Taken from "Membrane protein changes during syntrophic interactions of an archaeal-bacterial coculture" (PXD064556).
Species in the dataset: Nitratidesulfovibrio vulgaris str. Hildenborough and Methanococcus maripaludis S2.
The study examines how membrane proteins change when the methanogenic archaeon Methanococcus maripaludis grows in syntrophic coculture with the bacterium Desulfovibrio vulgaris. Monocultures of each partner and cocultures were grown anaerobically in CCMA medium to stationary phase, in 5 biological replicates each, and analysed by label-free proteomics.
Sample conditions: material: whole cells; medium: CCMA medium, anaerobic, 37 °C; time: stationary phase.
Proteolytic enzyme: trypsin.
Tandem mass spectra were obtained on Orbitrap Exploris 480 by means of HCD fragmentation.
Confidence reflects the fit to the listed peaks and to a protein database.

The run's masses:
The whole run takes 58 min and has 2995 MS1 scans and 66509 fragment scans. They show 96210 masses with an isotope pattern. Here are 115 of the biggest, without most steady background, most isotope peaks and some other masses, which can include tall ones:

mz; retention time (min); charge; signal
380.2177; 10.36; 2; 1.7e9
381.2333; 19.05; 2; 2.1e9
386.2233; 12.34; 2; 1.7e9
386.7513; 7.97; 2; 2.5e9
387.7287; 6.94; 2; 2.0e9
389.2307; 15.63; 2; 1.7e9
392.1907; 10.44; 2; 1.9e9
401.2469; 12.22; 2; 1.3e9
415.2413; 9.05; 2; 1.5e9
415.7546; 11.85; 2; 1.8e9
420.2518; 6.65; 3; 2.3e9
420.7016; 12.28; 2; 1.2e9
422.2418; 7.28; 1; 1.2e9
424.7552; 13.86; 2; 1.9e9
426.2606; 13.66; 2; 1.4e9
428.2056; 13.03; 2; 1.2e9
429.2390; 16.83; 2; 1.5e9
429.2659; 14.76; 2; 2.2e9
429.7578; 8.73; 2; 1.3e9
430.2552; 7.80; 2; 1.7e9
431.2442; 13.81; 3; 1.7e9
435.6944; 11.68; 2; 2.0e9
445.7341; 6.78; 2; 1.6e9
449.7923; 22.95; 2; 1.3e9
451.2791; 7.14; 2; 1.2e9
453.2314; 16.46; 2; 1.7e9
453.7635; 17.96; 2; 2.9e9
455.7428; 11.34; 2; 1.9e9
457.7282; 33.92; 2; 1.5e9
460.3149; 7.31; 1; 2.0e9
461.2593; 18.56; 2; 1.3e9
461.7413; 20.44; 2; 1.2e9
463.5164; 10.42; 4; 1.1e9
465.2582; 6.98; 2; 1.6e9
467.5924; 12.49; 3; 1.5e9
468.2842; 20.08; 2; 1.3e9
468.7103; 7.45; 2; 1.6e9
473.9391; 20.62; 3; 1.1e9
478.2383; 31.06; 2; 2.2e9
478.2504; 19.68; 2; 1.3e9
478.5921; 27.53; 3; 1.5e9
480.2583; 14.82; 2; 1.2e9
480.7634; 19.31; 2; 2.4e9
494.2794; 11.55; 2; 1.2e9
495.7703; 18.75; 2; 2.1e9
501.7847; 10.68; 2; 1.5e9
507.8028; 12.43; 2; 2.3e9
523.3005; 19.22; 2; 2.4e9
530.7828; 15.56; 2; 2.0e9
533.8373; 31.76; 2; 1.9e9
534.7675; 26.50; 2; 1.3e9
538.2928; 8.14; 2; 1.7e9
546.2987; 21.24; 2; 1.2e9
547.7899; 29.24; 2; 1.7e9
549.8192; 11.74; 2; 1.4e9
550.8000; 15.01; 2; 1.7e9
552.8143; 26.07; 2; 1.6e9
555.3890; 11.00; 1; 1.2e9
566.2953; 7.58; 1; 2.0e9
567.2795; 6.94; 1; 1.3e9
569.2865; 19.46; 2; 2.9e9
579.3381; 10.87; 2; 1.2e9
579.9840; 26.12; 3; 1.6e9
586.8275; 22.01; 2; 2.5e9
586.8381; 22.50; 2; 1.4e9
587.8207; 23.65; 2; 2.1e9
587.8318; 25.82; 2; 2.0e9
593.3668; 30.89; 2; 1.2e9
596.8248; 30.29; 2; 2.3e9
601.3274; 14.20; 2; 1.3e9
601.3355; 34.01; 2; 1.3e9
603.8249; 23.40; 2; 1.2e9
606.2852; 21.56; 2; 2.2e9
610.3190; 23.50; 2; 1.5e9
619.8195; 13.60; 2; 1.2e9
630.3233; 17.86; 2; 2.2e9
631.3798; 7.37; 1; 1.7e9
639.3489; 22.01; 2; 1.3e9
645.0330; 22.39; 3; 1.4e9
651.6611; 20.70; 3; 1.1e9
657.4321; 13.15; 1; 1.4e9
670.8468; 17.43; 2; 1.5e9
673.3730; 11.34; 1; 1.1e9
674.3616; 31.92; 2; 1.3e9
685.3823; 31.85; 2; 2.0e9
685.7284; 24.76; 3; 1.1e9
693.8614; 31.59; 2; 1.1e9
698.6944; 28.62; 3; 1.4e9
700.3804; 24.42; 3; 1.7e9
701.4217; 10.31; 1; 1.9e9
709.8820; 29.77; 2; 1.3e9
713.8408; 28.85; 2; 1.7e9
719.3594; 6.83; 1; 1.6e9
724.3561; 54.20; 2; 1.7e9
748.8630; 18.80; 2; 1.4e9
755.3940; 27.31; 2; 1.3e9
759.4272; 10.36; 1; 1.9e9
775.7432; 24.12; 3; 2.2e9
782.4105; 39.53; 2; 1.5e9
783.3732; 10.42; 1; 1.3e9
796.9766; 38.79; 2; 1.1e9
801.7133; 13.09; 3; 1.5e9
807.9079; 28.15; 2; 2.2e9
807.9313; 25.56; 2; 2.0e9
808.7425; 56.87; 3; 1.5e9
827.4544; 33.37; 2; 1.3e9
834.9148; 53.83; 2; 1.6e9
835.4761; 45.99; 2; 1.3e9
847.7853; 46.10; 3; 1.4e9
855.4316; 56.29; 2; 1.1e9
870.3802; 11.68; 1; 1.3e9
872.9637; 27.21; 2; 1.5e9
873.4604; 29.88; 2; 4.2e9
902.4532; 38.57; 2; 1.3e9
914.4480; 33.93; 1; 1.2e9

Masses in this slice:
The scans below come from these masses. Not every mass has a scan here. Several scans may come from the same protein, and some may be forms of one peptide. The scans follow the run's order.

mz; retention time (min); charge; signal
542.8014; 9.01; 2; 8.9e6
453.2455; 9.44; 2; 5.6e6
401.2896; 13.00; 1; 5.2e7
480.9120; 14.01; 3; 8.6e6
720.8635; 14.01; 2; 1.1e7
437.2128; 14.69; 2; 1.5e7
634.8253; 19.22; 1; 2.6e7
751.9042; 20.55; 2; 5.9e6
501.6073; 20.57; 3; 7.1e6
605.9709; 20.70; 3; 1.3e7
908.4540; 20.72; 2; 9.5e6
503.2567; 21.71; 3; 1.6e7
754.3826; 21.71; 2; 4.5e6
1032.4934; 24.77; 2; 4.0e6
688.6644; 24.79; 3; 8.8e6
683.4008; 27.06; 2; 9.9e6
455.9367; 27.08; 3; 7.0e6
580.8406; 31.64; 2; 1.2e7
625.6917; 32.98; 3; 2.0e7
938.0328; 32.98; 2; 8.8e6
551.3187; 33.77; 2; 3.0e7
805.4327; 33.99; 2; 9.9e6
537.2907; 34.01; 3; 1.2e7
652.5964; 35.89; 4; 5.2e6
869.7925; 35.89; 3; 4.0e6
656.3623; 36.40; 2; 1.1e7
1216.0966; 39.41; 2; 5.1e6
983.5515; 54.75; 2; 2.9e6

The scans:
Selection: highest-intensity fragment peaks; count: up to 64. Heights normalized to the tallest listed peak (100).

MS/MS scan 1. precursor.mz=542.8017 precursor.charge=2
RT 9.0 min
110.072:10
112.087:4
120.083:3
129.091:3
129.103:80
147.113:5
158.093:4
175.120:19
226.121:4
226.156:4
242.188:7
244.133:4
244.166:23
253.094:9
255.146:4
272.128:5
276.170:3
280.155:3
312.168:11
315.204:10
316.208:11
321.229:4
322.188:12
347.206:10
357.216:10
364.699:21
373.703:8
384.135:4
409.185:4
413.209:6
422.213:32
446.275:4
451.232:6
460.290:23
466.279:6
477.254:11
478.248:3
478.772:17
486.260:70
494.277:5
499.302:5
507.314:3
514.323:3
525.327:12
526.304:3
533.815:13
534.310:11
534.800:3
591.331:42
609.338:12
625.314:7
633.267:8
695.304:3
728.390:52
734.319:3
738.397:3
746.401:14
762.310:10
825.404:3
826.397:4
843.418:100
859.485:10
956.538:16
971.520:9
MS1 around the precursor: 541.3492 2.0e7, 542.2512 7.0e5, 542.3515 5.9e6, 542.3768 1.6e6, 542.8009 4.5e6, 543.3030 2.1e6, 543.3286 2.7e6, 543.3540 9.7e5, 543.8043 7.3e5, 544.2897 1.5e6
Peak identities: 175.120 -> y1; 276.170 -> y2; 347.206 -> y3; 460.290 -> y4; 591.331 -> y5; 728.390 -> y6; 364.699 -> y6^2+; 843.418 -> y7; 422.213 -> y7^2+; 971.520 -> y8; 486.260 -> y8^2+; 242.188 -> b2; 357.216 -> b3; 494.277 -> b4; 625.314 -> b5; 738.397 -> b6; 158.093 -> y1-NH3; 825.404 -> y7-H2O; 826.397 -> y7-NH3; 413.209 -> y7-H2O^2+; 466.279 -> a4; 244.133 -> int(KD); 253.094 -> int(DH); 384.135 -> int(DHM); 110.072 -> immonium H; 112.087 -> immonium R-NH3
Matches:
* IKDHMLATR [99%]

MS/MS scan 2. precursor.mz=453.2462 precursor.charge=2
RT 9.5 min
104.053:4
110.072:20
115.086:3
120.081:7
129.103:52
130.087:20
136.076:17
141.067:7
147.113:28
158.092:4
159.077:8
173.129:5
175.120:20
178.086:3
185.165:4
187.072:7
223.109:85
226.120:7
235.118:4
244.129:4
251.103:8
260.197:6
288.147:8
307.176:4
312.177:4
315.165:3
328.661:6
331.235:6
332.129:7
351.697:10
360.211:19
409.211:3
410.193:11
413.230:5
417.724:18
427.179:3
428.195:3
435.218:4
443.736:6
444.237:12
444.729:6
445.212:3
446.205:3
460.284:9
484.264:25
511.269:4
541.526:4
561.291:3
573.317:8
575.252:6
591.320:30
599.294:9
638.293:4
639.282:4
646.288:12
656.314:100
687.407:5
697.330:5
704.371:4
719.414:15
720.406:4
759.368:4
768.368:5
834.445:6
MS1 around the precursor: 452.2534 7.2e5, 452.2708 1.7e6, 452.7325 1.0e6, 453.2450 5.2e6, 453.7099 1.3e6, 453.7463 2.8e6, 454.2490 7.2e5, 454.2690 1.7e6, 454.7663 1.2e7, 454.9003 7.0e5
Peak identities: 147.113 -> y1; 260.197 -> y2; 331.235 -> y3; 591.320 -> y5; 719.414 -> y6; 360.211 -> y6^2+; 834.445 -> y7; 417.724 -> y7^2+; 187.072 -> b2; 315.165 -> b3; 446.205 -> b4; 575.252 -> b5; 646.288 -> b6; 759.368 -> b7; 129.103 -> y1-H2O; 130.087 -> y1-NH3; 351.697 -> y6-NH3^2+; 409.211 -> y7-NH3^2+; 428.195 -> b4-H2O; 159.077 -> a2; 444.237 -> p-H2O^2+; 444.729 -> p-NH3^2+; 332.129 -> int(MEA); 445.212 -> int(MEAL); 104.053 -> immonium M
Matches:
* ADKMEALK [99%]

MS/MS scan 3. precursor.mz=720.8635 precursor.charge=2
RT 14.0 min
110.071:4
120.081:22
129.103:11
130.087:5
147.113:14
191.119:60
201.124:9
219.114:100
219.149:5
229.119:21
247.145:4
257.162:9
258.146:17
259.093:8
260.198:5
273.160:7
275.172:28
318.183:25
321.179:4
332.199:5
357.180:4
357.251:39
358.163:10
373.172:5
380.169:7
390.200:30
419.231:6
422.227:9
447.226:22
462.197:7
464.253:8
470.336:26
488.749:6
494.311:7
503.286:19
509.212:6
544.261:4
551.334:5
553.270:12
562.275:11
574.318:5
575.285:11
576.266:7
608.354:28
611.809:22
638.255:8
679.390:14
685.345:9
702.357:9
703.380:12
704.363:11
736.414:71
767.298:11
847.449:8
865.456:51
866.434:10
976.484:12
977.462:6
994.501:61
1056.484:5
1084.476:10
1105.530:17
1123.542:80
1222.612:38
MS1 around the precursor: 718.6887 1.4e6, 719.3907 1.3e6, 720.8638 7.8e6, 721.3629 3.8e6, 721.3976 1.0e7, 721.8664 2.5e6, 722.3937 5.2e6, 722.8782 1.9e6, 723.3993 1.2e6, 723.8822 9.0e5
Peak identities: 147.113 -> y1; 260.198 -> y2; 357.251 -> y3; 494.311 -> y4; 551.334 -> y5; 608.354 -> y6; 679.390 -> y7; 736.414 -> y8; 865.456 -> y9; 994.501 -> y10; 1123.542 -> y11; 562.275 -> y11^2+; 1222.612 -> y12; 611.809 -> y12^2+; 685.345 -> y13^2+; 219.114 -> b2; 318.183 -> b3; 447.226 -> b4; 576.266 -> b5; 1084.476 -> b11; 129.103 -> y1-H2O; 130.087 -> y1-NH3; 847.449 -> y9-H2O; 976.484 -> y10-H2O; 488.749 -> y10-H2O^2+; 1105.530 -> y11-H2O; 553.270 -> y11-H2O^2+; 191.119 -> a2; 419.231 -> a4; 1056.484 -> a11; 201.124 -> int(VE-CO); 219.149 -> int(FV-CO); 229.119 -> int(VE); 247.145 -> int(FV); 259.093 -> int(EE); 358.163 -> int(VEE); 110.071 -> immonium H; 120.081 -> immonium F
Matches:
* AFVEEEGAGGHPIK [99%]

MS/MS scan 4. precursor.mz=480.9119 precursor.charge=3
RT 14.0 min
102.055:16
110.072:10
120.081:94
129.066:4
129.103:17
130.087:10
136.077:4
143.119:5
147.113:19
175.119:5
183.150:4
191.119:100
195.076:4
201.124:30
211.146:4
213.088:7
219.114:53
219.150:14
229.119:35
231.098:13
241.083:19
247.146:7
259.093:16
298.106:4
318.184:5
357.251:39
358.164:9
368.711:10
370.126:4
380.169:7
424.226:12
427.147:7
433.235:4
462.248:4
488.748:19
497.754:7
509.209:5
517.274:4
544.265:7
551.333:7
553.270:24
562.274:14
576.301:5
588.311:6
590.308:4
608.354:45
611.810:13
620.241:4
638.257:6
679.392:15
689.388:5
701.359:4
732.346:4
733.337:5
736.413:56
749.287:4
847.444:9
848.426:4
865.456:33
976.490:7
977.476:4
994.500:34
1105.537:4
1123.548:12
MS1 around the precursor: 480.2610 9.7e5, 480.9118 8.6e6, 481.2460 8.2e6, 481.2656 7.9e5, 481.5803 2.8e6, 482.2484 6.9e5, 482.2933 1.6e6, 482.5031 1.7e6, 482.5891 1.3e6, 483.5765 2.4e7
The same neutral mass as scan 3, at another charge and at about the same time. Recurring here: scan 3's y6, y7, y8, y9, y10, y11, y11^2+ and y12^2+.
Peak identities: 147.113 -> y1; 357.251 -> y3; 551.333 -> y5; 608.354 -> y6; 679.392 -> y7; 736.413 -> y8; 368.711 -> y8^2+; 865.456 -> y9; 433.235 -> y9^2+; 994.500 -> y10; 497.754 -> y10^2+; 1123.548 -> y11; 562.274 -> y11^2+; 611.810 -> y12^2+; 219.114 -> b2; 318.184 -> b3; 129.103 -> y1-H2O; 130.087 -> y1-NH3; 847.444 -> y9-H2O; 848.426 -> y9-NH3; 424.226 -> y9-H2O^2+; 976.490 -> y10-H2O; 977.476 -> y10-NH3; 488.748 -> y10-H2O^2+; 1105.537 -> y11-H2O; 553.270 -> y11-H2O^2+; 191.119 -> a2; 129.066 -> int(GA); 183.150 -> int(PI-CO); 201.124 -> int(VE-CO); 211.146 -> int(PI); 219.150 -> int(FV-CO); 229.119 -> int(VE); 231.098 -> int(EE-CO); 241.083 -> int(EE-H2O); 247.146 -> int(FV); 259.093 -> int(EE); 358.164 -> int(VEE); 102.055 -> immonium E; 110.072 -> immonium H; 120.081 -> immonium F
Matches:
* AFVEEEGAGGHPIK [99%]

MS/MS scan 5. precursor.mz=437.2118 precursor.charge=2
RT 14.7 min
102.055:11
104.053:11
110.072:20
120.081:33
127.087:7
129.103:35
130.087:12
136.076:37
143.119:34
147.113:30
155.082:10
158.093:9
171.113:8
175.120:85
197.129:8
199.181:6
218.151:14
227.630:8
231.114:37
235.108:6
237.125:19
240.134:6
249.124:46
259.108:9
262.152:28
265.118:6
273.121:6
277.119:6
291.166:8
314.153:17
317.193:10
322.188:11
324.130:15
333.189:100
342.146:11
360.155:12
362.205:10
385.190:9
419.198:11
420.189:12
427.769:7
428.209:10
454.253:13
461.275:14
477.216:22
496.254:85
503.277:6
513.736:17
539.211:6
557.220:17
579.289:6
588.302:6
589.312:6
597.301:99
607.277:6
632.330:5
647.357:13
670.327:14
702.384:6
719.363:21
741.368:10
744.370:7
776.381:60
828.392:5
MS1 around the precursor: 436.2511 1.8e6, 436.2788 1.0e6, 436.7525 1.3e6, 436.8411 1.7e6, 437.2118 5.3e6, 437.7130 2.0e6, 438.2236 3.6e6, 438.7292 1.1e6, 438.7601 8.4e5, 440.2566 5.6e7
Peak identities: 175.120 -> y1; 262.152 -> y2; 333.189 -> y3; 496.254 -> y4; 597.301 -> y5; 744.370 -> y6; 277.119 -> b2; 158.093 -> y1-NH3; 579.289 -> y5-H2O; 259.108 -> b2-H2O; 360.155 -> b3-H2O; 102.055 -> a1; 249.124 -> a2; 428.209 -> p-H2O^2+; 235.108 -> int(YA); 237.125 -> int(TY-CO); 265.118 -> int(TY); 120.081 -> immonium F; 136.076 -> immonium Y
Matches:
* EFTYASR [99%]

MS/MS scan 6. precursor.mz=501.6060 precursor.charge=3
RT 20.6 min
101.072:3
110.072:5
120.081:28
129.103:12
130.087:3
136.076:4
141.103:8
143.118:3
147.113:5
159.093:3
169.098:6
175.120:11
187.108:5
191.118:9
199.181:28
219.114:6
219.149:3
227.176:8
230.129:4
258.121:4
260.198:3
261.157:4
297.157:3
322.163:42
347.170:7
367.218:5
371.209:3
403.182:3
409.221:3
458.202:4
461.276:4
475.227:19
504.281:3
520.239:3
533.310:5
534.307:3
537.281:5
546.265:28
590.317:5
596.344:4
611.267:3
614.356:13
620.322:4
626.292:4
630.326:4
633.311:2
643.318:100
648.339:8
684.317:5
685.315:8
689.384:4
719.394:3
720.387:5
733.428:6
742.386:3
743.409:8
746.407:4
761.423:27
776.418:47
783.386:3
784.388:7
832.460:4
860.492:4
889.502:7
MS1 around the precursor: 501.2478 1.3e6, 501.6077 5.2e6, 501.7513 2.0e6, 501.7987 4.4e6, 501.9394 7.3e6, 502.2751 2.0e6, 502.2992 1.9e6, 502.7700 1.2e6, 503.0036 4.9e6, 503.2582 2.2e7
Peak identities: 175.120 -> y1; 347.170 -> y3; 475.227 -> y4; 546.265 -> y5; 643.318 -> y6; 322.163 -> y6^2+; 742.386 -> y7; 614.356 -> b6; 761.423 -> b7; 860.492 -> b8; 458.202 -> y4-NH3; 626.292 -> y6-NH3; 596.344 -> b6-H2O; 743.409 -> b7-H2O; 733.428 -> a7; 141.103 -> int(PA-CO); 169.098 -> int(PA); 297.157 -> int(PAQ); 101.072 -> immonium Q; 120.081 -> immonium F
Matches:
* LDKGSIFVPAQGDR [99%]

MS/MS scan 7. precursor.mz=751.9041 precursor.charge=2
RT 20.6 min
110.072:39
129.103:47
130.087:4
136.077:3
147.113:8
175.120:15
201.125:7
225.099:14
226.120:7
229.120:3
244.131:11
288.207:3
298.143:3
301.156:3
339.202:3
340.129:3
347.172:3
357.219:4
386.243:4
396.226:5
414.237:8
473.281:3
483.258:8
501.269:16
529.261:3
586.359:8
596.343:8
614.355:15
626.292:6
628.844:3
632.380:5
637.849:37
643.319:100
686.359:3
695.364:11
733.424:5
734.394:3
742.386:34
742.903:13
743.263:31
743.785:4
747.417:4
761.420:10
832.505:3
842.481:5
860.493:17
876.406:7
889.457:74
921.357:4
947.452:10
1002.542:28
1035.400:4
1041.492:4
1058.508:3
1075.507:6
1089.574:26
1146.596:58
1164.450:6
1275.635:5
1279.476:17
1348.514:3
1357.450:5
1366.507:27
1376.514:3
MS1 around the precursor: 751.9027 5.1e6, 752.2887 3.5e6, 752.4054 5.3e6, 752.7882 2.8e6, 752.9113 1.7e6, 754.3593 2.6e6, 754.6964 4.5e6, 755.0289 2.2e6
The same neutral mass as scan 6, at another charge and at about the same time. The peaks in common include scan 6's b6, b7, b8, y1, y3, y6 and y7.
Peak identities: 175.120 -> y1; 347.172 -> y3; 643.319 -> y6; 742.386 -> y7; 889.457 -> y8; 1002.542 -> y9; 1089.574 -> y10; 1146.596 -> y11; 637.849 -> y12^2+; 695.364 -> y13^2+; 229.120 -> b2; 357.219 -> b3; 414.237 -> b4; 501.269 -> b5; 614.355 -> b6; 761.420 -> b7; 860.493 -> b8; 626.292 -> y6-NH3; 628.844 -> y12-H2O^2+; 686.359 -> y13-H2O^2+; 339.202 -> b3-H2O; 396.226 -> b4-H2O; 483.258 -> b5-H2O; 596.343 -> b6-H2O; 842.481 -> b8-H2O; 201.125 -> a2; 386.243 -> a4; 586.359 -> a6; 733.424 -> a7; 742.903 -> p-H2O^2+; 244.131 -> int(DK)
Matches:
* LDKGSIFVPAQGDR [99%]

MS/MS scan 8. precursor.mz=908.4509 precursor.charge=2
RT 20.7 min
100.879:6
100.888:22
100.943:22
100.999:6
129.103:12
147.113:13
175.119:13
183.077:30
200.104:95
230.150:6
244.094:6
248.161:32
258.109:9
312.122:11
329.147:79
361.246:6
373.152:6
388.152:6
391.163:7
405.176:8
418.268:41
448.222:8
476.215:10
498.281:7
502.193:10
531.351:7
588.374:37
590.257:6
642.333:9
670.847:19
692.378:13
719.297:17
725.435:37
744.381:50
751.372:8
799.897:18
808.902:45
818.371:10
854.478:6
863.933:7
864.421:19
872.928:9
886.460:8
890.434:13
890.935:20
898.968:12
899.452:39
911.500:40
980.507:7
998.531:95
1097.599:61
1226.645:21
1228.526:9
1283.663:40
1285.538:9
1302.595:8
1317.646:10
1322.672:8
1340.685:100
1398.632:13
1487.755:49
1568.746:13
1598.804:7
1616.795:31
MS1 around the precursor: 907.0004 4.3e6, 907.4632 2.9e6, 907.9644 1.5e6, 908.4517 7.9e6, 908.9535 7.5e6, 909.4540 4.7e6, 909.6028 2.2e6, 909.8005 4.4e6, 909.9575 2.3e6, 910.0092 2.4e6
Peak identities: 147.113 -> y1; 248.161 -> y2; 361.246 -> y3; 418.268 -> y4; 531.351 -> y5; 588.374 -> y6; 725.435 -> y7; 854.478 -> y8; 911.500 -> y9; 998.531 -> y10; 1097.599 -> y11; 1226.645 -> y12; 1283.663 -> y13; 642.333 -> y13^2+; 1340.685 -> y14; 670.847 -> y14^2+; 1487.755 -> y15; 744.381 -> y15^2+; 1616.795 -> y16; 808.902 -> y16^2+; 872.928 -> y17^2+; 200.104 -> b2; 329.147 -> b3; 476.215 -> b4; 590.257 -> b6; 719.297 -> b7; 818.371 -> b8; 1228.526 -> b12; 1285.538 -> b13; 1398.632 -> b14; 1568.746 -> b16; 129.103 -> y1-H2O; 230.150 -> y2-H2O; 1322.672 -> y14-H2O; 799.897 -> y16-H2O^2+; 863.933 -> y17-H2O^2+; 864.421 -> y17-NH3^2+; 183.077 -> b2-NH3; 312.122 -> b3-NH3; 448.222 -> a4; 899.452 -> p-H2O^2+; 244.094 -> int(GGE); 258.109 -> int(QE); 391.163 -> int(EFGG); 405.176 -> int(QEF)
Matches:
* AQEFGGEVSGEHGIGITK [99%]

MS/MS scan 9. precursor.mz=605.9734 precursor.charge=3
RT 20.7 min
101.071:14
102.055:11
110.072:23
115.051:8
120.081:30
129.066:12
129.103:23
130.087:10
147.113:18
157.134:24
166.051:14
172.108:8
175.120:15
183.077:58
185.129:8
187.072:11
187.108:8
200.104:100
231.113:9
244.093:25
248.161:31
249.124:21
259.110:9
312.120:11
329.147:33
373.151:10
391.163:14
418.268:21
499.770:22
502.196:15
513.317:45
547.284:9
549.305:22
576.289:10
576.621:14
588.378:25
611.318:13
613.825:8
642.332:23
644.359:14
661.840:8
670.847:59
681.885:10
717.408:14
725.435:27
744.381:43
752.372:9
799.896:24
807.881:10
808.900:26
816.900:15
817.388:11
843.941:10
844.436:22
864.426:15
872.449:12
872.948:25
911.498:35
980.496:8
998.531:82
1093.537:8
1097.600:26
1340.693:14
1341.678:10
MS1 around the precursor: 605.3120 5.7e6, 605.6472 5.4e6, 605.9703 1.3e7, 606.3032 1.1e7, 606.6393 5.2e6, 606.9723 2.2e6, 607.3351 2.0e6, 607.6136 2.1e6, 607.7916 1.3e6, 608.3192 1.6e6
The same neutral mass as scan 8, at another charge and at about the same time. Recurring here: scan 8's y9, y10, y11, y13^2+, y14, y14^2+, y15^2+ and y16^2+.
Peak identities: 147.113 -> y1; 248.161 -> y2; 418.268 -> y4; 588.378 -> y6; 725.435 -> y7; 911.498 -> y9; 998.531 -> y10; 499.770 -> y10^2+; 1097.600 -> y11; 549.305 -> y11^2+; 613.825 -> y12^2+; 642.332 -> y13^2+; 1340.693 -> y14; 670.847 -> y14^2+; 744.381 -> y15^2+; 808.900 -> y16^2+; 200.104 -> b2; 329.147 -> b3; 129.103 -> y1-H2O; 130.087 -> y1-NH3; 661.840 -> y14-H2O^2+; 799.896 -> y16-H2O^2+; 864.426 -> y17-NH3^2+; 183.077 -> b2-NH3; 312.120 -> b3-NH3; 172.108 -> a2; 115.051 -> int(GG); 187.072 -> int(GE); 187.108 -> int(VS); 244.093 -> int(GGE); 391.163 -> int(EFGG); 101.071 -> immonium Q; 102.055 -> immonium E; 110.072 -> immonium H; 120.081 -> immonium F
Matches:
* AQEFGGEVSGEHGIGITK [99%]

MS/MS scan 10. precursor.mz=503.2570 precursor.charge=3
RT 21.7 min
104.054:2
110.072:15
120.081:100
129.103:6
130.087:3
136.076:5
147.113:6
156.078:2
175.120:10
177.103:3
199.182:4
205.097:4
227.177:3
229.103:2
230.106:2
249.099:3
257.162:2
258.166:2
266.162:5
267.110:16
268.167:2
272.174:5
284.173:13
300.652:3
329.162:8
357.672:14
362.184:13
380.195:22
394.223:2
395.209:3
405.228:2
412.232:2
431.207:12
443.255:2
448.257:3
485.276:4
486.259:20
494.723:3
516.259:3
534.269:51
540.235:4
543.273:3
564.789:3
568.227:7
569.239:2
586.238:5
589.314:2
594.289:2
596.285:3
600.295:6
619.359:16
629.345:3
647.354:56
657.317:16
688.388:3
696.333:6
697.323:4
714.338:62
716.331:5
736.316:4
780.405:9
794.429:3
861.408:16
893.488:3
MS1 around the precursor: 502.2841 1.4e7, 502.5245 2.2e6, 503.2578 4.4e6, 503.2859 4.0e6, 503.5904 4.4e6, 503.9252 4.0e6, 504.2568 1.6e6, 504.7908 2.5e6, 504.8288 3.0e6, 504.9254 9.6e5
Peak identities: 147.113 -> y1; 284.173 -> y2; 412.232 -> y3; 543.273 -> y4; 600.295 -> y5; 300.652 -> y5^2+; 657.317 -> y6; 329.162 -> y6^2+; 714.338 -> y7; 357.672 -> y7^2+; 861.408 -> y8; 431.207 -> y8^2+; 516.259 -> y10^2+; 564.789 -> y11^2+; 267.110 -> b2; 380.195 -> b3; 534.269 -> b5; 647.354 -> b6; 794.429 -> b7; 129.103 -> y1-H2O; 130.087 -> y1-NH3; 266.162 -> y2-H2O; 394.223 -> y3-H2O; 395.209 -> y3-NH3; 249.099 -> b2-H2O; 362.184 -> b3-H2O; 629.345 -> b6-H2O; 619.359 -> a6; 177.103 -> int(FG-CO); 205.097 -> int(FG); 268.167 -> int(LPG); 104.054 -> immonium M; 110.072 -> immonium H; 120.081 -> immonium F
Matches:
* HELPGLFGGGMQHK [99%]

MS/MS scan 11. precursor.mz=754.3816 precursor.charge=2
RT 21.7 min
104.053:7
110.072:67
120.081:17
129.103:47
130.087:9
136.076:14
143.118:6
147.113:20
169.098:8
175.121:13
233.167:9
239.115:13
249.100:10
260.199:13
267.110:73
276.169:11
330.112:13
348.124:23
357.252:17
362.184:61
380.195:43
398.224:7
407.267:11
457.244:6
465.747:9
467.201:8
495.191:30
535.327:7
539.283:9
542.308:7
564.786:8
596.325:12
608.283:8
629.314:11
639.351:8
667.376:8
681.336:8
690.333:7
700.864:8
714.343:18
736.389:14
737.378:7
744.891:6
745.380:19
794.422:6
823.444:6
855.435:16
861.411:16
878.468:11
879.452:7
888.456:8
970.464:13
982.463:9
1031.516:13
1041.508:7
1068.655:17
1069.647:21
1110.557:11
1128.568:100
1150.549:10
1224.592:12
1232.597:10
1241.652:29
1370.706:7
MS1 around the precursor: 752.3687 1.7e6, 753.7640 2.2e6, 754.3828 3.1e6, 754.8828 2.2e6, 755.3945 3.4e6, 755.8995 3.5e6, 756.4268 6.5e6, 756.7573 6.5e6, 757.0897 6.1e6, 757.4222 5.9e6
Same neutral mass as scan 10, in a different charge state and at about the same time. Shared peaks include scan 10's b2, b3, b7, y1, y7, y8 and y11^2+.
Peak identities: 147.113 -> y1; 714.343 -> y7; 861.411 -> y8; 1031.516 -> y10; 1128.568 -> y11; 564.786 -> y11^2+; 1241.652 -> y12; 1370.706 -> y13; 267.110 -> b2; 380.195 -> b3; 794.422 -> b7; 1224.592 -> b12; 681.336 -> b13^2+; 129.103 -> y1-H2O; 130.087 -> y1-NH3; 249.100 -> b2-H2O; 362.184 -> b3-H2O; 239.115 -> a2; 745.380 -> p-H2O^2+; 104.053 -> immonium M; 110.072 -> immonium H; 120.081 -> immonium F
Matches:
* HELPGLFGGGMQHK [99%]

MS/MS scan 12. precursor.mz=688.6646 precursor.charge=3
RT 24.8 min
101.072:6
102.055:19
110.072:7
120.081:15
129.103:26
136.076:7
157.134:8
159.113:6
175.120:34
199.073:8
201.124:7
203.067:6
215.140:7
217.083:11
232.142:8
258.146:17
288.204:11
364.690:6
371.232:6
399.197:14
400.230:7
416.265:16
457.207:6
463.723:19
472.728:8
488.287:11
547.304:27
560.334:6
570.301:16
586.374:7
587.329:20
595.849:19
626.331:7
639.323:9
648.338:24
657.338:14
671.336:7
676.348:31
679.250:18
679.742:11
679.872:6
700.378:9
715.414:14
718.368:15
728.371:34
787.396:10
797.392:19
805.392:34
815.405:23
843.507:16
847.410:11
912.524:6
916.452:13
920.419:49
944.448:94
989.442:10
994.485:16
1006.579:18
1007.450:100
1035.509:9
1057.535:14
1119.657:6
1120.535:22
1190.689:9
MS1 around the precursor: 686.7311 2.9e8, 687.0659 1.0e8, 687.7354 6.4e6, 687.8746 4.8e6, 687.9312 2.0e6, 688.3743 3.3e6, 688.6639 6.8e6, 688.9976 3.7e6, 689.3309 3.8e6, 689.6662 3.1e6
Peak identities: 175.120 -> y1; 288.204 -> y2; 416.265 -> y3; 547.304 -> y4; 676.348 -> y5; 805.392 -> y6; 920.419 -> y7; 1007.450 -> y8; 1120.535 -> y9; 570.301 -> b6; 657.338 -> b7; 728.371 -> b8; 364.690 -> b8^2+; 815.405 -> b9; 944.448 -> b10; 472.728 -> b10^2+; 1057.535 -> b11; 989.442 -> y8-H2O; 639.323 -> b7-H2O; 797.392 -> b9-H2O; 399.197 -> b9-H2O^2+; 463.723 -> b10-H2O^2+; 101.072 -> a2; 700.378 -> a8; 916.452 -> a10; 199.073 -> int(SE-H2O); 201.124 -> int(IS); 203.067 -> int(SD); 217.083 -> int(SE); 102.055 -> immonium E
Matches:
* AGRGDISASELSDEEMQIR [99%]

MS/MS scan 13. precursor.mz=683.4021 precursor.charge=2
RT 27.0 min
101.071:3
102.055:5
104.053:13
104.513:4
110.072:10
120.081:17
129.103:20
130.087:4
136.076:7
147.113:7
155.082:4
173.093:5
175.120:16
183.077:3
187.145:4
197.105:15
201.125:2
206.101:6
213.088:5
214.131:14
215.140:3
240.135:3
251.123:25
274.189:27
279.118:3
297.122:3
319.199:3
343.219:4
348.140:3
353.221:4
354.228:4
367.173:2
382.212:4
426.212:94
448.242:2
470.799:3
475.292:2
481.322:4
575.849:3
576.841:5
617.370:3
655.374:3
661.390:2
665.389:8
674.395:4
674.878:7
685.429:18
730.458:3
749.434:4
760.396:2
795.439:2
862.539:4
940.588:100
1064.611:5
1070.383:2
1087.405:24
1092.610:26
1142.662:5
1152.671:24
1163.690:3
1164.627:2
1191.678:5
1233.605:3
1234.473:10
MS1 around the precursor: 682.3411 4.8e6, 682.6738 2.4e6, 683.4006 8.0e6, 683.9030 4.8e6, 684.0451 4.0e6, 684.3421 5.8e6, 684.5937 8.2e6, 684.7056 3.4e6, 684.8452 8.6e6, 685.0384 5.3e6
Peak identities: 175.120 -> y1; 274.189 -> y2; 617.370 -> y5; 940.588 -> y8; 470.799 -> y8^2+; 1152.671 -> y10; 576.841 -> y10^2+; 214.131 -> b2; 426.212 -> b4; 749.434 -> b7; 1092.610 -> b10; 1191.678 -> b11; 197.105 -> b2-NH3; 1064.611 -> a10; 1163.690 -> a11; 674.395 -> p-H2O^2+; 187.145 -> int(LT-CO); 213.088 -> int(PD); 215.140 -> int(LT); 102.055 -> immonium E
Matches:
* GRPDPLLLTEVR [99%]

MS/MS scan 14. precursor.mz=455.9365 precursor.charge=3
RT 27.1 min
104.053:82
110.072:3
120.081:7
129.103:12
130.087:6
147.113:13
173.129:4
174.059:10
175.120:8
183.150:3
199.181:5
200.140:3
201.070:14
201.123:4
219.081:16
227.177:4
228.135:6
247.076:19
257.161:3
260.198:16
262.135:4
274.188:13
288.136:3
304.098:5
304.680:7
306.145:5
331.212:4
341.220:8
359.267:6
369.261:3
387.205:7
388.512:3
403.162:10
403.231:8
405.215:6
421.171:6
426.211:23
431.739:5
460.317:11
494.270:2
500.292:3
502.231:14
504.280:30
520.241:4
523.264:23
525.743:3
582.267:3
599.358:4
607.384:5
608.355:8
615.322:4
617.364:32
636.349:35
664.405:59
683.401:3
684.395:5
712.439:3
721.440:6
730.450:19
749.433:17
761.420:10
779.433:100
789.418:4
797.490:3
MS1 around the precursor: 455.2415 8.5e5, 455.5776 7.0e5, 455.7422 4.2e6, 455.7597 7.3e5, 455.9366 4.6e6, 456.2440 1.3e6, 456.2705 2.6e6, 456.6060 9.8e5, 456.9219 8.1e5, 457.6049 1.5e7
The same neutral mass as scan 13, in a different charge state and at about the same time. Recurring here: scan 13's b4, b7, y1, y2 and y5.
Peak identities: 175.120 -> y1; 274.188 -> y2; 403.231 -> y3; 504.280 -> y4; 617.364 -> y5; 730.450 -> y6; 426.211 -> b4; 523.264 -> b5; 262.135 -> b5^2+; 636.349 -> b6; 749.433 -> b7; 257.161 -> y2-NH3; 599.358 -> y5-H2O; 712.439 -> y6-H2O; 608.355 -> a6; 721.440 -> a7; 683.401 -> p^2+
Matches:
* GRPDPLLLTEVR [99%]
Further peaks fit a co-eluting peptide: MDGFTVLK, 2+, precursor 455.74. Ions: 147.113 -> y1; 247.076 -> b2; 260.198 -> y2; 304.098 -> b3; 359.267 -> y3; 460.317 -> y4; 607.384 -> y5; 664.405 -> y6; 779.433 -> y7

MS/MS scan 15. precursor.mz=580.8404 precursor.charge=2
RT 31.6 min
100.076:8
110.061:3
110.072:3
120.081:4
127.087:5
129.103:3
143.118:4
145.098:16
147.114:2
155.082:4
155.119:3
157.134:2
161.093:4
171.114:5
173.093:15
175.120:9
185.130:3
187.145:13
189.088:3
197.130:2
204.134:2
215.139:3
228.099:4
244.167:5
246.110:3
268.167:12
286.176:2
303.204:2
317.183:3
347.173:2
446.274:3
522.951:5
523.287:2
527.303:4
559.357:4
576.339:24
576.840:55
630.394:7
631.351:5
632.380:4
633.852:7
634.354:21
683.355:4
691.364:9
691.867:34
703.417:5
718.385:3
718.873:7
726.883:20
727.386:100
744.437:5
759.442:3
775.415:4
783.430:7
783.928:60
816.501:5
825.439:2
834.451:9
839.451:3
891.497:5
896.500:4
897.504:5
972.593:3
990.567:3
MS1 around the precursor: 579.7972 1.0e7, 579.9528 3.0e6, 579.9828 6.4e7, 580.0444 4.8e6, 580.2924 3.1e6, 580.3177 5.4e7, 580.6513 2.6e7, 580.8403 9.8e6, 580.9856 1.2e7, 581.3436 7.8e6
Peak identities: 147.114 -> y1; 244.167 -> y2; 632.380 -> y5; 703.417 -> y6; 816.501 -> y7; 972.593 -> y9; 189.088 -> b2; 246.110 -> b3; 129.103 -> y1-H2O; 228.099 -> b3-H2O; 161.093 -> a2; 120.081 -> immonium F
Matches:
* TSGVLAFQIPK [85%]
* anything else [15%]
Further peaks fit a co-eluting peptide: ATLADDVRHEALSALR, 3+, precursor 579.98. Ions: 173.093 -> b2; 175.120 -> y1; 286.176 -> b3; 446.274 -> y4; 559.357 -> y5; 630.394 -> y6; 759.442 -> y7; 896.500 -> y8

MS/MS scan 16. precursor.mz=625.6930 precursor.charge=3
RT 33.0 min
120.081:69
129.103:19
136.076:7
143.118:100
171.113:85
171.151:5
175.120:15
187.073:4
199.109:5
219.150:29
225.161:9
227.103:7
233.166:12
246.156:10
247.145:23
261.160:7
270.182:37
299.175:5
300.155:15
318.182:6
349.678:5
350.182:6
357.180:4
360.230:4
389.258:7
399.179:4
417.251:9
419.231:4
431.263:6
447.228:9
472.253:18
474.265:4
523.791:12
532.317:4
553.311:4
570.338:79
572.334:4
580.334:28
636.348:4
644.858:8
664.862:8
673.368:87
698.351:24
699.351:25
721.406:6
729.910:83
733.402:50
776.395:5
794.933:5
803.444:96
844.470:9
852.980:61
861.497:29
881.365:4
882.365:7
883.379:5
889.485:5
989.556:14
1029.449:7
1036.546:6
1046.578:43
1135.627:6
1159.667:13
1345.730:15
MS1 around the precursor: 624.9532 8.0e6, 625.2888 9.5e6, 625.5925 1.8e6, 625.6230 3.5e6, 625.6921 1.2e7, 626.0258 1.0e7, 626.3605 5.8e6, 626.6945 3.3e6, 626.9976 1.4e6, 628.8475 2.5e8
Peak identities: 175.120 -> y1; 246.156 -> y2; 570.338 -> y5; 733.402 -> y6; 861.497 -> y7; 989.556 -> y8; 1046.578 -> y9; 523.791 -> y9^2+; 1159.667 -> y10; 580.334 -> y10^2+; 644.858 -> y11^2+; 1345.730 -> y12; 673.368 -> y12^2+; 729.910 -> y13^2+; 803.444 -> y14^2+; 852.980 -> y15^2+; 171.113 -> b2; 270.182 -> b3; 417.251 -> b4; 553.311 -> y5-NH3; 844.470 -> y7-NH3; 636.348 -> y11-NH3^2+; 794.933 -> y14-NH3^2+; 143.118 -> a2; 389.258 -> a4; 187.073 -> int(GE); 219.150 -> int(VF-CO); 233.166 -> int(FL-CO); 247.145 -> int(VF); 261.160 -> int(FL); 299.175 -> int(LGQ); 300.155 -> int(LGE); 318.182 -> int(FLG); 357.180 -> int(GELG); 360.230 -> int(VFL); 447.228 -> int(FLGE); 120.081 -> immonium F; 136.076 -> immonium Y
Matches:
* AVVFLGELGQKYPNLAR [99%]
Further peaks fit a co-eluting peptide: FNHFYGDFFPEPEAR, 3+, precursor 624.95. Ions: 399.179 -> b3; 472.253 -> y4; 698.351 -> y6; 881.365 -> b7

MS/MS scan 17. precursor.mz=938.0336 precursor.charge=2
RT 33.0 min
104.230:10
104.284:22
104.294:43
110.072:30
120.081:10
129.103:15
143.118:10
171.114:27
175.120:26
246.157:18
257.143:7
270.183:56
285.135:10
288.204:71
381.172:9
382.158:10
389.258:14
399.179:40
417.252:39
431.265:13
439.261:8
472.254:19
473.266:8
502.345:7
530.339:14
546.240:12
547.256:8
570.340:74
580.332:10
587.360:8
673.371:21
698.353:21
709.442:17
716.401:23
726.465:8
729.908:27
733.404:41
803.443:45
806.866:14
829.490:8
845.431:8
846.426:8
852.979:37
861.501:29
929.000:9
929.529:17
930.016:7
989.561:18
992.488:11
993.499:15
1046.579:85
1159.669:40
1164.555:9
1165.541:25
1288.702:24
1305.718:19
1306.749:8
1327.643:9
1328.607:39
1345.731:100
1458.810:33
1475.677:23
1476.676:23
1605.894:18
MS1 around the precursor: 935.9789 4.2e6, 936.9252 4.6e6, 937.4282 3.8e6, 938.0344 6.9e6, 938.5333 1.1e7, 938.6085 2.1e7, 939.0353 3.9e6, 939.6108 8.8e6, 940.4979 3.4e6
The same neutral mass as scan 16, at another charge and at about the same time. The peaks in common include that scan's y9, y10, y10^2+, y12, y12^2+, y13^2+, y14^2+ and y15^2+.
Peak identities: 175.120 -> y1; 246.157 -> y2; 570.340 -> y5; 733.404 -> y6; 861.501 -> y7; 989.561 -> y8; 1046.579 -> y9; 1159.669 -> y10; 580.332 -> y10^2+; 1288.702 -> y11; 1345.731 -> y12; 673.371 -> y12^2+; 1458.810 -> y13; 729.908 -> y13^2+; 1605.894 -> y14; 803.443 -> y14^2+; 852.979 -> y15^2+; 171.114 -> b2; 270.183 -> b3; 417.252 -> b4; 530.339 -> b5; 587.360 -> b6; 716.401 -> b7; 829.490 -> b8; 1305.718 -> b12; 143.118 -> a2; 389.258 -> a4; 502.345 -> a5; 929.529 -> p-NH3^2+; 120.081 -> immonium F
Matches:
* AVVFLGELGQKYPNLAR [99%]
Further peaks fit a co-eluting peptide: FNHFYGDFFPEPEAR, 2+, precursor 936.93. Ions: 399.179 -> b3; 472.254 -> y4; 698.353 -> y6; 992.488 -> y8

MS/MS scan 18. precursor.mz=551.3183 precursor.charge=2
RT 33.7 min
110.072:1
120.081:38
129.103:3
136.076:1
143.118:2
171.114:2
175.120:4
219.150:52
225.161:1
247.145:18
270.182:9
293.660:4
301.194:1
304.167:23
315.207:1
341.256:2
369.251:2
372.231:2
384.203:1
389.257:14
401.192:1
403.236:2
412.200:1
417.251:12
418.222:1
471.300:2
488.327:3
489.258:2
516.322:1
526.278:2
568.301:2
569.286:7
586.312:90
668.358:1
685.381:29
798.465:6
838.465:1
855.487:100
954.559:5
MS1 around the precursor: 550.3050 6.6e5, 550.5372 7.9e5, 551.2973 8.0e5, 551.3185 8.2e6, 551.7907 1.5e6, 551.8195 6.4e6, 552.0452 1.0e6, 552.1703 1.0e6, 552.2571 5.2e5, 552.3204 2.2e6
Peak identities: 175.120 -> y1; 418.222 -> y3; 489.258 -> y4; 586.312 -> y5; 293.660 -> y5^2+; 685.381 -> y6; 798.465 -> y7; 855.487 -> y8; 954.559 -> y9; 247.145 -> b2; 304.167 -> b3; 417.251 -> b4; 516.322 -> b5; 401.192 -> y3-NH3; 569.286 -> y5-NH3; 668.358 -> y6-NH3; 838.465 -> y8-NH3; 219.150 -> a2; 389.257 -> a4; 488.327 -> a5; 143.118 -> int(GL-CO); 171.114 -> int(GL); 270.182 -> int(VGL); 369.251 -> int(VGLV); 412.200 -> int(PAGW); 120.081 -> immonium F
Matches:
* FVGLVPAGWR [99%]

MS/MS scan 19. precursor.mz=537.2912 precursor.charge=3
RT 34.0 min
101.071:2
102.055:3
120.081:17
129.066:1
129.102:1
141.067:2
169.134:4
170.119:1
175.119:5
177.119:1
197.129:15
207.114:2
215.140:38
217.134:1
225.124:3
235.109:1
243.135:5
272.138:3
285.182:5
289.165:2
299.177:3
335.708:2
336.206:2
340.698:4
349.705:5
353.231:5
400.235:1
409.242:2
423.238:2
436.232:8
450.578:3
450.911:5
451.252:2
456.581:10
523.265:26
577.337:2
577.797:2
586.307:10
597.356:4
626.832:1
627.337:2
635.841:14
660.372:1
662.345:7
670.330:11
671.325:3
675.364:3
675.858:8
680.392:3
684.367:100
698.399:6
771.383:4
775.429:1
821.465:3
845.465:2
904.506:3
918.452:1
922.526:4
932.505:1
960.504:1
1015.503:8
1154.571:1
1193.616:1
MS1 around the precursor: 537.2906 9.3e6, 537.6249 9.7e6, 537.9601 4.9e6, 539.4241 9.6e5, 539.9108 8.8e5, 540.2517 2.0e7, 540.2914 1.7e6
Peak identities: 175.119 -> y1; 289.165 -> y2; 436.232 -> y3; 523.265 -> y4; 670.330 -> y5; 771.383 -> y6; 918.452 -> y7; 1015.503 -> y8; 586.307 -> y9^2+; 635.841 -> y10^2+; 684.367 -> y11^2+; 456.581 -> y11^3+; 243.135 -> b2; 272.138 -> y2-NH3; 1154.571 -> y9-NH3; 577.797 -> y9-NH3^2+; 626.832 -> y10-H2O^2+; 675.364 -> y11-H2O^2+; 675.858 -> y11-NH3^2+; 225.124 -> b2-H2O; 821.465 -> b7-H2O; 922.526 -> b8-H2O; 102.055 -> a1; 215.140 -> a2; 169.134 -> int(PV-CO); 197.129 -> int(PV); 207.114 -> int(FS-CO); 235.109 -> int(FS); 353.231 -> int(PVR); 597.356 -> int(PVRPF); 698.399 -> int(PVRPFT); 120.081 -> immonium F; 627.337 -> y10-H2O^2+ isotope
Matches:
* ELPVRPFTFSFNR [99%]

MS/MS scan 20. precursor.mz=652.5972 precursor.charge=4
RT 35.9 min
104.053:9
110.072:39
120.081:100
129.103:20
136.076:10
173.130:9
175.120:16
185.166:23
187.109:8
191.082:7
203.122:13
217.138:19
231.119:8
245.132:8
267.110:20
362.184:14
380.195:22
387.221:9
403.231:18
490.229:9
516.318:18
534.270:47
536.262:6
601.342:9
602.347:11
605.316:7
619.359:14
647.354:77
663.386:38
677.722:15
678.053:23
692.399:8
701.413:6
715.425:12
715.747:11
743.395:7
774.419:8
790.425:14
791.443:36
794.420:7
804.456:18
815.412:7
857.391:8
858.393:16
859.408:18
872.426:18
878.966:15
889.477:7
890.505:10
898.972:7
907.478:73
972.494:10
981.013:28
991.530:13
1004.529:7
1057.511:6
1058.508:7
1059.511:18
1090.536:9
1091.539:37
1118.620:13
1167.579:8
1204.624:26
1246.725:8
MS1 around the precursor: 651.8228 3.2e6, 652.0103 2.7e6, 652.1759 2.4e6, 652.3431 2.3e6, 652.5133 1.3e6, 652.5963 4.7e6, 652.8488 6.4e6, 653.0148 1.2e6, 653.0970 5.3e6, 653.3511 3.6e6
Compared with scan 10, the neutral mass is about 1099.61 Da heavier. Recurring here: that scan's b2, b3, b5, b6 and b7. Moved by the same mass, divided by the ion's charge: that scan's y1 to 1246.725 (y10 here), y6^2+ to 878.966 (y15^2+ here), y7^2+ to 907.478 (y16^2+ here), y8^2+ to 981.013 (y17^2+ here).
Peak identities: 175.120 -> y1; 403.231 -> y3; 516.318 -> y4; 663.386 -> y5; 791.443 -> y6; 890.505 -> y7; 1118.620 -> y9; 1246.725 -> y10; 692.399 -> y11^2+; 878.966 -> y15^2+; 907.478 -> y16^2+; 605.316 -> y16^3+; 981.013 -> y17^2+; 743.395 -> y20^3+; 267.110 -> b2; 380.195 -> b3; 534.270 -> b5; 647.354 -> b6; 794.420 -> b7; 774.419 -> y6-NH3; 387.221 -> y6-H2O^2+; 898.972 -> y16-NH3^2+; 972.494 -> y17-NH3^2+; 362.184 -> b3-H2O; 619.359 -> a6; 104.053 -> immonium M; 110.072 -> immonium H; 120.081 -> immonium F
Matches:
* HELPGLFGGGMQHKDLVQFLVER [99%]

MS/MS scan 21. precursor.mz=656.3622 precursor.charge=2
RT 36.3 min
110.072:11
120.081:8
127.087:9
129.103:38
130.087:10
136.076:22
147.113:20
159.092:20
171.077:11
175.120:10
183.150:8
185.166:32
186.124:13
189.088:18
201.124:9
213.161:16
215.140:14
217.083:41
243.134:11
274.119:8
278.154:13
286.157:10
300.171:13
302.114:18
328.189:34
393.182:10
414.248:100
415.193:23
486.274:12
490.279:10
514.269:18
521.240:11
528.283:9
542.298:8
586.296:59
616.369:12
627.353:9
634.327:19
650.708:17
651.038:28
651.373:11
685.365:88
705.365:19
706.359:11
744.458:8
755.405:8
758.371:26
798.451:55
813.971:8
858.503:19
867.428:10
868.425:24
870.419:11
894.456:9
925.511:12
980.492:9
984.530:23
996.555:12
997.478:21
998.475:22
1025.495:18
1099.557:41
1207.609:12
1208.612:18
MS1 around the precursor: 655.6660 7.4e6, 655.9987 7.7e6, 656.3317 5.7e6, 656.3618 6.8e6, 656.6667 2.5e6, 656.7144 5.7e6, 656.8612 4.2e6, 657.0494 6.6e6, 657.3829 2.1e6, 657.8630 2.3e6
Peak identities: 175.120 -> y1; 414.248 -> y4; 586.296 -> y6; 685.365 -> y7; 798.451 -> y8; 984.530 -> y9; 1099.557 -> y10; 213.161 -> b2; 328.189 -> b3; 514.269 -> b4; 627.353 -> b5; 300.171 -> y3-NH3; 185.166 -> a2; 486.274 -> a4; 274.119 -> int(DW-CO); 302.114 -> int(DW); 528.283 -> int(LDWL); 159.092 -> immonium W
Matches:
* VLDWLVGDPAAR [99%]
Further peaks fit a co-eluting peptide: TDLEGKNPLEYALQDMK, 3+, precursor 655.66. Ions: 147.113 -> y1; 217.083 -> b2; 278.154 -> y2; 393.182 -> y3; 521.240 -> y4; 634.327 -> y5; 705.365 -> y6; 758.371 -> b7; 868.425 -> y7; 1207.609 -> y10

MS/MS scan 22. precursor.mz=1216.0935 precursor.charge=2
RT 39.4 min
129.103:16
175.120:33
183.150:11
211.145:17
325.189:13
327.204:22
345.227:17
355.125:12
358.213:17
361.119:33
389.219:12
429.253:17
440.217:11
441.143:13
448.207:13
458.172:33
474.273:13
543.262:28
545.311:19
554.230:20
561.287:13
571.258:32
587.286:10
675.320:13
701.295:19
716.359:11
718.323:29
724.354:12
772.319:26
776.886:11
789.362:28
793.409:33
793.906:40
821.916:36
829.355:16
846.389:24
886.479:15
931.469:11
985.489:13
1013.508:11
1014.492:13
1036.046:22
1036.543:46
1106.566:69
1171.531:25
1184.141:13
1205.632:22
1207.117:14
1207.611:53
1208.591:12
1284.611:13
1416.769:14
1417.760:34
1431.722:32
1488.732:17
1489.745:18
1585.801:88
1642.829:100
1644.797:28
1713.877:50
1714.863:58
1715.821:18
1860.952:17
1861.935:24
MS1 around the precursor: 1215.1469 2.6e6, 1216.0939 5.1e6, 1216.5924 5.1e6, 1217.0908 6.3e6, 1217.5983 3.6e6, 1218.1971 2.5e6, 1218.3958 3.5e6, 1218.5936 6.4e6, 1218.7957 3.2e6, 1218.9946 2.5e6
Peak identities: 175.120 -> y1; 345.227 -> y3; 474.273 -> y4; 545.311 -> y5; 886.479 -> y8; 1106.566 -> y10; 1205.632 -> y11; 1431.722 -> y13; 716.359 -> y13^2+; 1488.732 -> y14; 1585.801 -> y15; 793.409 -> y15^2+; 1642.829 -> y16; 821.916 -> y16^2+; 1713.877 -> y17; 1860.952 -> y18; 1036.046 -> y20^2+; 361.119 -> b3; 458.172 -> b4; 571.258 -> b5; 718.323 -> b6; 789.362 -> b7; 846.389 -> b8; 441.143 -> b4-NH3; 554.230 -> b5-NH3; 701.295 -> b6-NH3; 829.355 -> b8-NH3; 543.262 -> a5; 183.150 -> int(PL-CO); 211.145 -> int(PL); 325.189 -> int(NPL); 358.213 -> int(PLF); 389.219 -> int(LFAG); 429.253 -> int(PLFA); 440.217 -> int(DNPL); 793.906 -> y15^2+ isotope; 1036.543 -> y20^2+ isotope; 1489.745 -> y14 isotope
Matches:
* MDNPLFAGPGPEVGYNNLAEAVR [99%]
Further peaks fit a co-eluting peptide: VLNVMQDQGYIGNFEYIEDGK, 2+, precursor 1216.59. Ions: 327.204 -> b3; 448.207 -> y4; 561.287 -> y5; 724.354 -> y6; 985.489 -> b9; 1171.531 -> y10; 1284.611 -> y11

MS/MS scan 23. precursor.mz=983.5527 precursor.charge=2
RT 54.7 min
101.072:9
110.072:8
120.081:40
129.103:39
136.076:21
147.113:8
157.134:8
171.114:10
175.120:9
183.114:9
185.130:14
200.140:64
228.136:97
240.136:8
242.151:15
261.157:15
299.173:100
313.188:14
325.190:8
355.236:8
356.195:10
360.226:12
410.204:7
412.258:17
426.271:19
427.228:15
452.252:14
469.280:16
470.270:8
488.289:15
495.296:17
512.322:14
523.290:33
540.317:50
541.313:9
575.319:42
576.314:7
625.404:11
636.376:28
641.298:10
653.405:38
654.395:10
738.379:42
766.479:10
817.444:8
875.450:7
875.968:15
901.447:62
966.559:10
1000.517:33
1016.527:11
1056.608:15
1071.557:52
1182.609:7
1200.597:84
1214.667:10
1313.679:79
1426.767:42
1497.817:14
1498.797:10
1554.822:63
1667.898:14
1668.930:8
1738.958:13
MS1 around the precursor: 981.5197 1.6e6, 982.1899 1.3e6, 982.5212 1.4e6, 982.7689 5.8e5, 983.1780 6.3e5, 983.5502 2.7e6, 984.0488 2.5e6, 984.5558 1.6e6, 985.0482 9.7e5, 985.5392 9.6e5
Peak identities: 147.113 -> y1; 261.157 -> y2; 360.226 -> y3; 488.289 -> y4; 575.319 -> y5; 738.379 -> y6; 901.447 -> y7; 1000.517 -> y8; 1071.557 -> y9; 1200.597 -> y10; 1313.679 -> y11; 1426.767 -> y12; 1497.817 -> y13; 1554.822 -> y14; 1667.898 -> y15; 1738.958 -> y16; 228.136 -> b2; 299.173 -> b3; 412.258 -> b4; 469.280 -> b5; 540.317 -> b6; 653.405 -> b7; 766.479 -> b8; 966.559 -> b10; 129.103 -> y1-H2O; 452.252 -> b5-NH3; 523.290 -> b6-NH3; 636.376 -> b7-NH3; 200.140 -> a2; 512.322 -> a6; 625.404 -> a7; 157.134 -> int(IA-CO); 171.114 -> int(LG); 185.130 -> int(IA); 242.151 -> int(ALG); 313.188 -> int(ALGA); 355.236 -> int(IALG); 101.072 -> immonium Q; 136.076 -> immonium Y
Matches:
* NIALGALIEAVYYSQVNK [90%]

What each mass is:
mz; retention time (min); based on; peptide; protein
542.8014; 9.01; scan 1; IKDHMLATR; Oxidoreductase, FAD/iron-sulfur cluster-binding domain protein (Q726N5)
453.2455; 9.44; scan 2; ADKMEALK; Oxidoreductase, FAD/iron-sulfur cluster-binding domain protein (Q726N5)
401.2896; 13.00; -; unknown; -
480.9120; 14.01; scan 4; AFVEEEGAGGHPIK; Oxidoreductase, FAD/iron-sulfur cluster-binding domain protein (Q726N5)
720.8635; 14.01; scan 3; AFVEEEGAGGHPIK; Oxidoreductase, FAD/iron-sulfur cluster-binding domain protein (Q726N5)
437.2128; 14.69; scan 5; EFTYASR; Oxidoreductase, FAD/iron-sulfur cluster-binding domain protein (Q726N5)
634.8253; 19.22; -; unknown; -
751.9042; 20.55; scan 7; LDKGSIFVPAQGDR; Oxidoreductase, FAD/iron-sulfur cluster-binding domain protein (Q726N5)
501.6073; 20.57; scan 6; LDKGSIFVPAQGDR; Oxidoreductase, FAD/iron-sulfur cluster-binding domain protein (Q726N5)
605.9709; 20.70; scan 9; AQEFGGEVSGEHGIGITK; Oxidoreductase, FAD/iron-sulfur cluster-binding domain protein (Q726N5)
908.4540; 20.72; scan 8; AQEFGGEVSGEHGIGITK; Oxidoreductase, FAD/iron-sulfur cluster-binding domain protein (Q726N5)
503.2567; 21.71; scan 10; HELPGLFGGGMQHK; Oxidoreductase, FAD/iron-sulfur cluster-binding domain protein (Q726N5)
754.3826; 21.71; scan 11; HELPGLFGGGMQHK; Oxidoreductase, FAD/iron-sulfur cluster-binding domain protein (Q726N5)
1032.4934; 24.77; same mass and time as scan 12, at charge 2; AGRGDISASELSDEEMQIR; Oxidoreductase, FAD/iron-sulfur cluster-binding domain protein (Q726N5)
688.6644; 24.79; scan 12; AGRGDISASELSDEEMQIR; Oxidoreductase, FAD/iron-sulfur cluster-binding domain protein (Q726N5)
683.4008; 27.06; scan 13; GRPDPLLLTEVR; Oxidoreductase, FAD/iron-sulfur cluster-binding domain protein (Q726N5)
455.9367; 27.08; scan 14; GRPDPLLLTEVR; Oxidoreductase, FAD/iron-sulfur cluster-binding domain protein (Q726N5)
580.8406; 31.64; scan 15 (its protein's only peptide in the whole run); TSGVLAFQIPK; DUF4352 domain-containing protein (Q6M0T7) (rests on one peptide)
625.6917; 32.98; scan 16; AVVFLGELGQKYPNLAR; Oxidoreductase, FAD/iron-sulfur cluster-binding domain protein (Q726N5)
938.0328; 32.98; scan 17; AVVFLGELGQKYPNLAR; Oxidoreductase, FAD/iron-sulfur cluster-binding domain protein (Q726N5)
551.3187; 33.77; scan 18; FVGLVPAGWR; Oxidoreductase, FAD/iron-sulfur cluster-binding domain protein (Q726N5)
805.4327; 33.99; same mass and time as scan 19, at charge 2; ELPVRPFTFSFNR; Oxidoreductase, FAD/iron-sulfur cluster-binding domain protein (Q726N5)
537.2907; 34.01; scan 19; ELPVRPFTFSFNR; Oxidoreductase, FAD/iron-sulfur cluster-binding domain protein (Q726N5)
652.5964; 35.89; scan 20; HELPGLFGGGMQHKDLVQFLVER; Oxidoreductase, FAD/iron-sulfur cluster-binding domain protein (Q726N5)
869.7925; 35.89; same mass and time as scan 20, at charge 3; HELPGLFGGGMQHKDLVQFLVER; Oxidoreductase, FAD/iron-sulfur cluster-binding domain protein (Q726N5)
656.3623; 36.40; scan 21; VLDWLVGDPAAR; Oxidoreductase, FAD/iron-sulfur cluster-binding domain protein (Q726N5)
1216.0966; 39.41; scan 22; MDNPLFAGPGPEVGYNNLAEAVR; Oxidoreductase, FAD/iron-sulfur cluster-binding domain protein (Q726N5)
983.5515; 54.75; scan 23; NIALGALIEAVYYSQVNK; Oxidoreductase, FAD/iron-sulfur cluster-binding domain protein (Q726N5)

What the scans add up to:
- Scans 1, 2, 3, 4, 5, 6, 7, 8, 9, 10, 11, 12, 13, 14, 16, 17, 18, 19, 20, 21, 22 and 23: 16 peptides of Oxidoreductase, FAD/iron-sulfur cluster-binding domain protein (DVU_3071, Q726N5, Nitratidesulfovibrio vulgaris). These scans cover residues 542-584, 589-597, 639-656, 662-669, 690-702, 755-784, 815-828, 831-842, 860-869, 872-908 and 1007-1029 of its 1187 residues.